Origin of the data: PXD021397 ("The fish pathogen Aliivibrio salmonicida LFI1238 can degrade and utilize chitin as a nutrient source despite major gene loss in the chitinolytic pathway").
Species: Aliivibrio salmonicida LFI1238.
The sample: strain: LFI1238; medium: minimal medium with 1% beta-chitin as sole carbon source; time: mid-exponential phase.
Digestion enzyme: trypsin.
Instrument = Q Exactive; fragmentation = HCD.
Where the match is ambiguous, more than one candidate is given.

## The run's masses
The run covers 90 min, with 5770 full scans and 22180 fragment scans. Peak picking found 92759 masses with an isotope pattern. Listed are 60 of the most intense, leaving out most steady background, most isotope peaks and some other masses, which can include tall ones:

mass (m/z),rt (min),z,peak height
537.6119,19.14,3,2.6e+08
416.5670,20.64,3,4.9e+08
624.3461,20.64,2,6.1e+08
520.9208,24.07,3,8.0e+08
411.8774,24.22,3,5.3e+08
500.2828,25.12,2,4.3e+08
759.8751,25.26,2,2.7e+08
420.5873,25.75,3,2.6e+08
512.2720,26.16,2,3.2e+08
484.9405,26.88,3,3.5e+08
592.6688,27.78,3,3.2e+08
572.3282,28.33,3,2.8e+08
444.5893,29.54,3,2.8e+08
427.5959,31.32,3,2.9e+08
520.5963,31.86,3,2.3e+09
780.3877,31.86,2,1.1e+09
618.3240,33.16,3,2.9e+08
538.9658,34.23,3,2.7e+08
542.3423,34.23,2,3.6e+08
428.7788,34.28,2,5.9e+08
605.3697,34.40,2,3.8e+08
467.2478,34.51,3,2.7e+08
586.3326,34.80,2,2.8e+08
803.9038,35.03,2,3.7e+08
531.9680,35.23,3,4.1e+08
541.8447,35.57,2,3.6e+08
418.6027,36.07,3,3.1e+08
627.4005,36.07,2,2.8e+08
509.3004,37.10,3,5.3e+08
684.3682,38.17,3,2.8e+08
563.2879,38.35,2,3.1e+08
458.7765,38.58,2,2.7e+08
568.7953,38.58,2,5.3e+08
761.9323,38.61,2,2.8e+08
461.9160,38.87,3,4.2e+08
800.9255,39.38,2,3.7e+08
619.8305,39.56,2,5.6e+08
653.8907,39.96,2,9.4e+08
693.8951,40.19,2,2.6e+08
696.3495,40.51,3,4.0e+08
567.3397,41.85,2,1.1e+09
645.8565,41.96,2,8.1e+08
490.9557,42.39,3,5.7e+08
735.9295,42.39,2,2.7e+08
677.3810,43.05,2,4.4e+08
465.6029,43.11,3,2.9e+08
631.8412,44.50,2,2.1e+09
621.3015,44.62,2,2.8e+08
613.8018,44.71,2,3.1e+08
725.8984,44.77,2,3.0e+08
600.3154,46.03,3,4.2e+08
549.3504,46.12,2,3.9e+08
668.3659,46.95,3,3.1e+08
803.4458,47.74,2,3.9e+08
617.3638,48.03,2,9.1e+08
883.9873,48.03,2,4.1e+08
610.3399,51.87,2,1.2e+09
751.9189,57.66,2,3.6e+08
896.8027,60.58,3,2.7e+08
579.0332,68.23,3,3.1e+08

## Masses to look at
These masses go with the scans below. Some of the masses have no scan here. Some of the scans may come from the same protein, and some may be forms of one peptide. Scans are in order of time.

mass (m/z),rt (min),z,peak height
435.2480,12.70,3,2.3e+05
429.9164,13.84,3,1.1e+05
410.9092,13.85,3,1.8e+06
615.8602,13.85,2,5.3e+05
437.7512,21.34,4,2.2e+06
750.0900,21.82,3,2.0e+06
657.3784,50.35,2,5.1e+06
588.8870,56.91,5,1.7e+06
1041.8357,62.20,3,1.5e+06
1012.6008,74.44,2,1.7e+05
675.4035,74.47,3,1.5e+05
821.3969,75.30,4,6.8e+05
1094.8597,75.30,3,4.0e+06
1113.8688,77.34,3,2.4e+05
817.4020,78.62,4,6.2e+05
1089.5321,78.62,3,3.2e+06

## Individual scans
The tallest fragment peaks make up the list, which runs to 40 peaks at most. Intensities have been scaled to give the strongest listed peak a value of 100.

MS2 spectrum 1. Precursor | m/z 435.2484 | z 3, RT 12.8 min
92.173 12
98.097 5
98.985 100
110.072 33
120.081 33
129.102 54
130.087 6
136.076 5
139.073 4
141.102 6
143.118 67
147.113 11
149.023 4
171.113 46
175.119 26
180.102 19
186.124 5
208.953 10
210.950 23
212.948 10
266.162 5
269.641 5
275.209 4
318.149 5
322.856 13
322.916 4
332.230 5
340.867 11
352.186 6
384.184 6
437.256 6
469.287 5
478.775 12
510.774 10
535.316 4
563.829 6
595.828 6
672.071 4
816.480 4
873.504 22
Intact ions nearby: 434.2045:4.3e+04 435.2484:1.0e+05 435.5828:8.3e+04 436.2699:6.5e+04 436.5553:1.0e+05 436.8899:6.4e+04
Interpretation: IGIM[+15.9949]PGHIHK[+57.0215]K
Assignment confidence: possible
Runners-up: IGIM[+15.9949]PGHIH[+57.0215]KK, unlikely
The peaks do not settle the modification site.
Source protein: Succinate--CoA ligase [ADP-forming] subunit alpha (sucD, B6EHV7), if the peptide is right
Ion assignments (top candidate):
- 147.11: y1
- 332.23: y2
- 469.29: y3
- 873.50: y7
- 437.26: y7²⁺
- 510.77: y8²⁺
- 595.83: y10²⁺
- 171.11: b2
- 129.10: y1-H2O
- 130.09: y1-NH3
- 478.78: y8-CH4SO²⁺
- 563.83: y10-CH4SO²⁺
- 143.12: a2
- 318.15: internal GIM[+15.9949]
- 110.07: immonium H

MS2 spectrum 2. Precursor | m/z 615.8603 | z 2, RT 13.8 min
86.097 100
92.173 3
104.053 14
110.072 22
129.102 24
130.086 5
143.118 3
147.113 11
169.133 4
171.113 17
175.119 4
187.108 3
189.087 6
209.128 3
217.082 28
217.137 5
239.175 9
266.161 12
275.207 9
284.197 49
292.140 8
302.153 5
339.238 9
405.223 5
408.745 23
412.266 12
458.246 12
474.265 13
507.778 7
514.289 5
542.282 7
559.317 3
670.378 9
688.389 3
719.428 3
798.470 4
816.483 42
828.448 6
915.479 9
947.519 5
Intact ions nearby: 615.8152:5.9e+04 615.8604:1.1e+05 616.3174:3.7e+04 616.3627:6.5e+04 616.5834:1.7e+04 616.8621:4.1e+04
Interpretation: IGIMPGHIHKK
Assignment confidence: confident
Source protein: Succinate--CoA ligase [ADP-forming] subunit alpha (sucD, B6EHV7)
Ion assignments:
- 147.11: y1
- 275.21: y2
- 412.27: y3
- 719.43: y6
- 816.48: y7
- 408.75: y7²⁺
- 947.52: y8
- 474.27: y8²⁺
- 559.32: y10²⁺
- 171.11: b2
- 284.20: b3
- 129.10: y1-H2O
- 130.09: y1-NH3
- 143.12: a2
- 266.16: internal HK
- 292.14: internal PGH
- 302.15: internal GIM
- 405.22: internal PGHI
- 542.28: internal PGHIH
- 670.38: internal PGHIHK
- 86.10: immonium L/I
- 104.05: immonium M
- 110.07: immonium H

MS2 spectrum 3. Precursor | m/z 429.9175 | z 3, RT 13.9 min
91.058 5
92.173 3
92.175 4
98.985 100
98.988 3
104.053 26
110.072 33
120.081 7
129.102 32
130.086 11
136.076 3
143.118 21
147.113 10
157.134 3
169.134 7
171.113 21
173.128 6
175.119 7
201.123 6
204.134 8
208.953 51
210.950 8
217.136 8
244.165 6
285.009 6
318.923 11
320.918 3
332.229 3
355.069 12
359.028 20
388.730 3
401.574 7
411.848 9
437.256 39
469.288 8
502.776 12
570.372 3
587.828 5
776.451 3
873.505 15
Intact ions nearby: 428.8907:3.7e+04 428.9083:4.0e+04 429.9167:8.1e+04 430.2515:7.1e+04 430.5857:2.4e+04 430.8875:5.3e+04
Relative to scan 2, the neutral mass is about 57.02 Da heavier. Shared peaks include scan 2's b2 and y1. Moved by the same mass, divided by the ion's charge: scan 2's y2 to 332.23, y3 to 469.29, y6 to 776.45, y7 to 873.51, y7²⁺ to 437.26.
Interpretation: IGIMPGHIHK[+57.0215]K
Assignment confidence: likely
Source protein: Succinate--CoA ligase [ADP-forming] subunit alpha (sucD, B6EHV7), if the peptide is right
Ion assignments:
- 147.11: y1
- 332.23: y2
- 469.29: y3
- 776.45: y6
- 388.73: y6²⁺
- 873.51: y7
- 437.26: y7²⁺
- 502.78: y8²⁺
- 587.83: y10²⁺
- 171.11: b2
- 129.10: y1-H2O
- 130.09: y1-NH3
- 143.12: a2
- 104.05: immonium M
- 110.07: immonium H

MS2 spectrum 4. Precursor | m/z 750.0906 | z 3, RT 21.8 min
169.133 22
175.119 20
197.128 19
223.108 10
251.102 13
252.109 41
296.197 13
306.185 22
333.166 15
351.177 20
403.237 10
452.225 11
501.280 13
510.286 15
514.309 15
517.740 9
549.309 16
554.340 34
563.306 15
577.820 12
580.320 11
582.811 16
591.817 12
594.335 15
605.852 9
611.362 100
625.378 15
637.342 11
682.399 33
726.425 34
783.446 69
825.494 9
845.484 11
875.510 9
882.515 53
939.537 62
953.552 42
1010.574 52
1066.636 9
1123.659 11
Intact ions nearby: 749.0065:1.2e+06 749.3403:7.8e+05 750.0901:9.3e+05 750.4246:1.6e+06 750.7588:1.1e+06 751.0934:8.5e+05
Interpretation: HNVTKPVVSYIAGVTAPPGK[+57.0215]R
Assignment confidence: likely
Source protein: Succinate--CoA ligase [ADP-forming] subunit alpha (sucD, B6EHV7), if the peptide is right
Ion assignments:
- 175.12: y1
- 514.31: y4
- 611.36: y5
- 306.19: y5²⁺
- 682.40: y6
- 783.45: y7
- 882.52: y8
- 939.54: y9
- 1010.57: y10
- 1123.66: y11
- 252.11: b2
- 351.18: b3
- 452.23: b4
- 580.32: b5
- 875.51: b8
- 563.31: b10²⁺
- 594.34: y5-NH3
- 333.17: b3-H2O
- 169.13: internal PV-CO
- 197.13: internal PV
- 223.11: internal SY-CO
- 251.10: internal SY
- 296.20: internal PVV

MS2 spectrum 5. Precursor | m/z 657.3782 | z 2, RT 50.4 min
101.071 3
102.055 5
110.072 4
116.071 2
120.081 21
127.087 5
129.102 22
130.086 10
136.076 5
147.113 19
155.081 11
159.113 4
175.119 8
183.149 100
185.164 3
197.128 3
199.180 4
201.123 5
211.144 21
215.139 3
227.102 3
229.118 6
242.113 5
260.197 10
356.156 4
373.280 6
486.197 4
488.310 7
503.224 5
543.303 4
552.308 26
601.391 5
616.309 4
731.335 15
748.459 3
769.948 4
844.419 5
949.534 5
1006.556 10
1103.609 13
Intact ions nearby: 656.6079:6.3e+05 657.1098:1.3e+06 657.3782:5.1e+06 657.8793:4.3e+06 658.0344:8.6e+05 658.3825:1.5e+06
Interpretation: PIPGSNFIDILK
Assignment confidence: confident
Source protein: Succinate--CoA ligase [ADP-forming] subunit alpha (sucD, B6EHV7)
Ion assignments:
- 147.11: y1
- 260.20: y2
- 373.28: y3
- 488.31: y4
- 601.39: y5
- 748.46: y6
- 949.53: y8
- 1006.56: y9
- 1103.61: y10
- 552.31: y10²⁺
- 211.14: b2
- 129.10: y1-H2O
- 130.09: y1-NH3
- 543.30: y10-H2O²⁺
- 183.15: a2
- 127.09: internal PG-CO
- 155.08: internal PG
- 201.12: internal ID-CO
- 229.12: internal ID
- 242.11: internal PGS
- 356.16: internal PGSN
- 503.22: internal PGSNF
- 616.31: internal PGSNFI
- 120.08: immonium F

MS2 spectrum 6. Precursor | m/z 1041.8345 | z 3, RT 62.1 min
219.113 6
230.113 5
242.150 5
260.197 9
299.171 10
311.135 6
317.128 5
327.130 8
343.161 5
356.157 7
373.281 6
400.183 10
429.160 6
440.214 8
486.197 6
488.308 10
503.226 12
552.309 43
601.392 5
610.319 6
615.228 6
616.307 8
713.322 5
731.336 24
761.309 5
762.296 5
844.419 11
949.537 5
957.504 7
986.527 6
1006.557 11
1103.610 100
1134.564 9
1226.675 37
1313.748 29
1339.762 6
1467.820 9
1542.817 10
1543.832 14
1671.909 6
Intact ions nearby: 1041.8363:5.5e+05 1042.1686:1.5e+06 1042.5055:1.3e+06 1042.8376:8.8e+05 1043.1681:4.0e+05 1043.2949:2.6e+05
Compared with scan 5, the neutral mass is about 1809.74 Da heavier. The peaks in common include that scan's y2, y3, y4, y5, y8, y9, y10 and y10²⁺.
Interpretation: QTTDEGFGQSTC[+57.0215]VGIGGDPIPGSNFIDILK
Assignment confidence: probable
Source protein: Succinate--CoA ligase [ADP-forming] subunit alpha (sucD, B6EHV7)
Ion assignments:
- 260.20: y2
- 373.28: y3
- 488.31: y4
- 601.39: y5
- 949.54: y8
- 1006.56: y9
- 1103.61: y10
- 552.31: y10²⁺
- 1313.75: y12
- 1542.82: y15
- 230.11: b2
- 429.16: b4-NH3
- 615.23: b6-NH3
- 761.31: b7-H2O
- 762.30: b7-NH3
- 317.13: internal C[+57.0215]VG
- 327.13: internal GGDP
- 343.16: internal IGGD
- 356.16: internal PGSN
- 503.23: internal PGSNF
- 616.31: internal PGSNFI
- 1543.83: y15+i

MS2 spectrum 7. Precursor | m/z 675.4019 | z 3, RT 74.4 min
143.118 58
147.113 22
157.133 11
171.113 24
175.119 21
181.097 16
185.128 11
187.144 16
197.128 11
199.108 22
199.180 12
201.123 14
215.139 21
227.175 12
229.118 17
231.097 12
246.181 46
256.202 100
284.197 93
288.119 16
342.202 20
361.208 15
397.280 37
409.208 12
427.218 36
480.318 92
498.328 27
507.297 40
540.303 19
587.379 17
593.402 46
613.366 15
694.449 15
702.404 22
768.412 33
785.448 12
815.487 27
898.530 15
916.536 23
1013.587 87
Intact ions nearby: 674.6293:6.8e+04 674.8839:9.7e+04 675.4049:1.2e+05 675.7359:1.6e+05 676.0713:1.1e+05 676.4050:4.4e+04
Interpretation: [+57.0215]-LIITITEGIPTLDLLDVK
Assignment confidence: probable
Source protein: Succinate--CoA ligase [ADP-forming] subunit alpha (sucD, B6EHV7)
Ion assignments:
- 147.11: y1
- 246.18: y2
- 361.21: y3
- 587.38: y5
- 702.40: y6
- 815.49: y7
- 916.54: y8
- 1013.59: y9
- 507.30: y9²⁺
- 171.11: b1
- 284.20: b2
- 397.28: b3
- 498.33: b4
- 898.53: b8
- 480.32: b4-H2O
- 593.40: b5-H2O
- 694.45: b6-H2O
- 143.12: a1
- 256.20: a2
- 181.10: internal PT-H2O
- 187.14: internal IT-CO
- 197.13: internal IT-H2O
- 199.11: internal PT
- 199.18: internal II-CO
- 201.12: internal LD-CO
- 215.14: internal IT
- 227.18: internal II
- 229.12: internal LD
- 231.10: internal TE
- 288.12: internal TEG
- 342.20: internal LDL
- 427.22: internal PTLD
- 540.30: internal PTLDL

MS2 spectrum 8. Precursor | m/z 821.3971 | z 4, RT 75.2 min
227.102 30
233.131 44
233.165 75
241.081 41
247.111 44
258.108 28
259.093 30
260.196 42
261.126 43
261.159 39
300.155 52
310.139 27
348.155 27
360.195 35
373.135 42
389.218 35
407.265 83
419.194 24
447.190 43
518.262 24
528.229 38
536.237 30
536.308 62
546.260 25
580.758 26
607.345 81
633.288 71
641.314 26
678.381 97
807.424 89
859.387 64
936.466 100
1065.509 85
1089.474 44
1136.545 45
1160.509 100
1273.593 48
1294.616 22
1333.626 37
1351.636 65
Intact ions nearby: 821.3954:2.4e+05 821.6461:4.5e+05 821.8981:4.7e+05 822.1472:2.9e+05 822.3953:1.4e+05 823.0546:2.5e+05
Interpretation: LFQEDPETEAIVM[+15.9949]IGEIGGTAEEEAAEFIK
Assignment confidence: confident
Source protein: Succinate--CoA ligase [ADP-forming] subunit alpha (sucD, B6EHV7)
Ion assignments:
- 260.20: y2
- 407.27: y3
- 536.31: y4
- 607.35: y5
- 678.38: y6
- 807.42: y7
- 936.47: y8
- 1065.51: y9
- 1136.55: y10
- 1294.62: y12
- 1351.64: y13
- 261.16: b2
- 389.22: b3
- 518.26: b4
- 633.29: b5
- 859.39: b7
- 1089.47: b9
- 1160.51: b10
- 1273.59: b11
- 1333.63: y13-H2O
- 233.17: a2
- 227.10: internal PE
- 233.13: internal M[+15.9949]I-CO
- 241.08: internal EE-H2O
- 247.11: internal VM[+15.9949]
- 258.11: internal QE
- 259.09: internal EE
- 261.13: internal M[+15.9949]I
- 300.16: internal IGE
- 348.16: internal AEF
- 360.20: internal IVM[+15.9949]
- 373.14: internal QED
- 419.19: internal AAEF
- 447.19: internal M[+15.9949]IGE
- 528.23: internal PETEA
- 641.31: internal PETEAI

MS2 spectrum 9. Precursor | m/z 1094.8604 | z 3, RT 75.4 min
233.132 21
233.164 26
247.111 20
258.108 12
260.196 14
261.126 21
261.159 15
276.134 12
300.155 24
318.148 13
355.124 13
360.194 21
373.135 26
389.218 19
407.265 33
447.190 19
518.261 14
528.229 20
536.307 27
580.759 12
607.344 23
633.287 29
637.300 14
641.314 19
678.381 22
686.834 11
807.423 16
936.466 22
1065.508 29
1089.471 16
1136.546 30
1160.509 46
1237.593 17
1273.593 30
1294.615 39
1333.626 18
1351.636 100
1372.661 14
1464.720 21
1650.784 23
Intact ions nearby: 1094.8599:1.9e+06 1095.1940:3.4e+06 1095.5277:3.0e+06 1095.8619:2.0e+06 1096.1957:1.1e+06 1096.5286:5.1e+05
The same neutral mass as scan 8, in a different charge state and at about the same time. Recurring here: scan 8's y5, y6, y7, y8, y9, y10, y12 and y13.
Interpretation: LFQEDPETEAIVM[+15.9949]IGEIGGTAEEEAAEFIK
Assignment confidence: confident
Source protein: Succinate--CoA ligase [ADP-forming] subunit alpha (sucD, B6EHV7)
Ion assignments:
- 260.20: y2
- 407.27: y3
- 536.31: y4
- 607.34: y5
- 678.38: y6
- 807.42: y7
- 936.47: y8
- 1065.51: y9
- 1136.55: y10
- 1237.59: y11
- 1294.62: y12
- 1351.64: y13
- 1464.72: y14
- 1650.78: y16
- 261.16: b2
- 389.22: b3
- 518.26: b4
- 633.29: b5
- 1089.47: b9
- 1160.51: b10
- 1273.59: b11
- 1372.66: b12
- 1333.63: y13-H2O
- 233.16: a2
- 233.13: internal M[+15.9949]I-CO
- 247.11: internal VM[+15.9949]
- 258.11: internal QE
- 261.13: internal M[+15.9949]I
- 276.13: internal FQ
- 300.16: internal IGE
- 318.15: internal M[+15.9949]IG
- 355.12: internal QED-H2O
- 360.19: internal IVM[+15.9949]
- 373.14: internal QED
- 447.19: internal M[+15.9949]IGE
- 528.23: internal PETEA
- 641.31: internal PETEAI

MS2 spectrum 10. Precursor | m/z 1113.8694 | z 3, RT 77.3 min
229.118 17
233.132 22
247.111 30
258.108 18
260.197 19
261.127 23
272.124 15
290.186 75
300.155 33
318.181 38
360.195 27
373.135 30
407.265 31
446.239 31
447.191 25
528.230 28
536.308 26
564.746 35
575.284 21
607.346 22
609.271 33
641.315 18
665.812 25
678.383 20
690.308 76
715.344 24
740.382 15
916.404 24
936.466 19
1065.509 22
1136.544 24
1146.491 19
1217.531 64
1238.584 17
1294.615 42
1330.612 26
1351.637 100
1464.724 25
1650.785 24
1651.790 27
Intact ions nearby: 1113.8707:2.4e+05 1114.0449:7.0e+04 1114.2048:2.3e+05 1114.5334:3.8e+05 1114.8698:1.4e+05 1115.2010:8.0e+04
Relative to scan 9, the neutral mass is about 57.03 Da heavier. The peaks in common include scan 9's y6, y8, y9, y10, y12, y13, y14 and y16. Moved by the same mass: that scan's b2 to 318.18, b3 to 446.24, b4 to 575.28, b5 to 690.31, b9 to 1146.49.
Interpretation: [+57.0215]-LFQEDPETEAIVM[+15.9949]IGEIGGTAEEEAAEFIK
Assignment confidence: likely
Source protein: Succinate--CoA ligase [ADP-forming] subunit alpha (sucD, B6EHV7), if the peptide is right
Ion assignments:
- 260.20: y2
- 407.27: y3
- 536.31: y4
- 607.35: y5
- 678.38: y6
- 936.47: y8
- 1065.51: y9
- 1136.54: y10
- 1294.62: y12
- 1351.64: y13
- 1464.72: y14
- 1650.79: y16
- 318.18: b2
- 446.24: b3
- 575.28: b4
- 690.31: b5
- 916.40: b7
- 1146.49: b9
- 1217.53: b10
- 1330.61: b11
- 290.19: a2
- 233.13: internal M[+15.9949]I-CO
- 247.11: internal VM[+15.9949]
- 258.11: internal QE
- 261.13: internal M[+15.9949]I
- 272.12: internal EAA
- 300.16: internal IGE
- 360.20: internal IVM[+15.9949]
- 373.14: internal QED
- 447.19: internal M[+15.9949]IGE
- 528.23: internal PETEA
- 641.32: internal PETEAI
- 1651.79: y16+i

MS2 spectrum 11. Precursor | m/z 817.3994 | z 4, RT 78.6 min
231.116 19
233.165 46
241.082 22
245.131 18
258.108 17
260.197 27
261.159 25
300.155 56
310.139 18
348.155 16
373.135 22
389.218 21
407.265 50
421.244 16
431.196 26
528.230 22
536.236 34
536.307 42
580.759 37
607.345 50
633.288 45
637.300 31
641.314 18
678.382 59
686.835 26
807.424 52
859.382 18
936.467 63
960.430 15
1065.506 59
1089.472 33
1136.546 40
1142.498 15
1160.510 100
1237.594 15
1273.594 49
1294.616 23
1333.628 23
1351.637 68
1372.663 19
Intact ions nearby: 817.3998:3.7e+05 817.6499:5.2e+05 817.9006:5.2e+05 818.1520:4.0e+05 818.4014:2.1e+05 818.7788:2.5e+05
Compared with scan 8, this peptide measures about 15.99 Da lighter. Shared peaks include that scan's y5, y6, y7, y8, y9, y10, y12 and y13.
Interpretation: LFQEDPETEAIVMIGEIGGTAEEEAAEFIK
Assignment confidence: confident
Source protein: Succinate--CoA ligase [ADP-forming] subunit alpha (sucD, B6EHV7)
Ion assignments:
- 260.20: y2
- 407.27: y3
- 536.31: y4
- 607.35: y5
- 678.38: y6
- 807.42: y7
- 936.47: y8
- 1065.51: y9
- 1136.55: y10
- 1237.59: y11
- 1294.62: y12
- 1351.64: y13
- 261.16: b2
- 389.22: b3
- 633.29: b5
- 859.38: b7
- 960.43: b8
- 1089.47: b9
- 1160.51: b10
- 1273.59: b11
- 1372.66: b12
- 1333.63: y13-H2O
- 1142.50: b10-H2O
- 233.17: a2
- 231.12: internal VM
- 245.13: internal MI
- 258.11: internal QE
- 300.16: internal IGE
- 348.16: internal AEF
- 373.14: internal QED
- 431.20: internal MIGE
- 528.23: internal PETEA
- 641.31: internal PETEAI

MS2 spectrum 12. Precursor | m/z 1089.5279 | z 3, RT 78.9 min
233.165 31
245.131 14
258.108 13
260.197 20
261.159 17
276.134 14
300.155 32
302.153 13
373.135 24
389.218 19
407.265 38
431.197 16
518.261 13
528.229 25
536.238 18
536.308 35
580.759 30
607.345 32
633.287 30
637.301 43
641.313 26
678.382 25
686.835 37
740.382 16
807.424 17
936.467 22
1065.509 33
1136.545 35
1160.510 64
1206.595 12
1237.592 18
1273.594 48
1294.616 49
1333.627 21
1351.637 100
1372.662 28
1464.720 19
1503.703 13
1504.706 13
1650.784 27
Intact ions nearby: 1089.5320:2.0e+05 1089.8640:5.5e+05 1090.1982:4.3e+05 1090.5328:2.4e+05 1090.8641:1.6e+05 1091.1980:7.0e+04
The same neutral mass as scan 11, in a different charge state and at about the same time. Recurring here: scan 11's y6, y7, y8, y9, y10, y11, y12 and y13.
Interpretation: LFQEDPETEAIVMIGEIGGTAEEEAAEFIK
Assignment confidence: confident
Source protein: Succinate--CoA ligase [ADP-forming] subunit alpha (sucD, B6EHV7)
Ion assignments:
- 260.20: y2
- 407.27: y3
- 536.31: y4
- 607.35: y5
- 678.38: y6
- 807.42: y7
- 936.47: y8
- 1065.51: y9
- 1136.55: y10
- 1237.59: y11
- 1294.62: y12
- 1351.64: y13
- 1464.72: y14
- 1650.78: y16
- 261.16: b2
- 389.22: b3
- 518.26: b4
- 633.29: b5
- 1160.51: b10
- 1273.59: b11
- 1372.66: b12
- 1503.70: b13
- 1333.63: y13-H2O
- 233.17: a2
- 245.13: internal MI
- 258.11: internal QE
- 276.13: internal FQ
- 300.16: internal IGE
- 302.15: internal MIG
- 373.14: internal QED
- 431.20: internal MIGE
- 528.23: internal PETEA
- 641.31: internal PETEAI
- 1504.71: b13+i

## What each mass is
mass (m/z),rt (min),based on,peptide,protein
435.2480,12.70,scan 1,IGIM[+15.9949]PGHIHK[+57.0215]K (only a guess),"sucD, if the peptide is right"
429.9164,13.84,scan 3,IGIMPGHIHK[+57.0215]K (uncertain),"sucD, if the peptide is right"
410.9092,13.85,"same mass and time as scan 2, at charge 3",IGIMPGHIHKK,sucD
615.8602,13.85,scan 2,IGIMPGHIHKK,sucD
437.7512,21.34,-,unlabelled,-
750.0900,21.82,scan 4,HNVTKPVVSYIAGVTAPPGK[+57.0215]R (uncertain),"sucD, if the peptide is right"
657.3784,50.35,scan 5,PIPGSNFIDILK,sucD
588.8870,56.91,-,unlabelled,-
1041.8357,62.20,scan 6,QTTDEGFGQSTC[+57.0215]VGIGGDPIPGSNFIDILK,sucD
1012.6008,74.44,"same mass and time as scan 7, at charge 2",[+57.0215]-LIITITEGIPTLDLLDVK,sucD
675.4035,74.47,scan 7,[+57.0215]-LIITITEGIPTLDLLDVK,sucD
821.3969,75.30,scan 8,LFQEDPETEAIVM[+15.9949]IGEIGGTAEEEAAEFIK,sucD
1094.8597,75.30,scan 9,LFQEDPETEAIVM[+15.9949]IGEIGGTAEEEAAEFIK,sucD
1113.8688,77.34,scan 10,[+57.0215]-LFQEDPETEAIVM[+15.9949]IGEIGGTAEEEAAEFIK (uncertain),"sucD, if the peptide is right"
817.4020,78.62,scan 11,LFQEDPETEAIVMIGEIGGTAEEEAAEFIK,sucD
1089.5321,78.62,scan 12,LFQEDPETEAIVMIGEIGGTAEEEAAEFIK,sucD

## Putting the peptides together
- Scans 2, 5, 6, 7, 8, 9, 11 and 12: 5 peptides of Succinate--CoA ligase [ADP-forming] subunit alpha (sucD, B6EHV7). These scans cover residues 92-109, 135-145 and 164-223 of its 290 residues. Scans 1, 3, 4 and 10 may belong here too.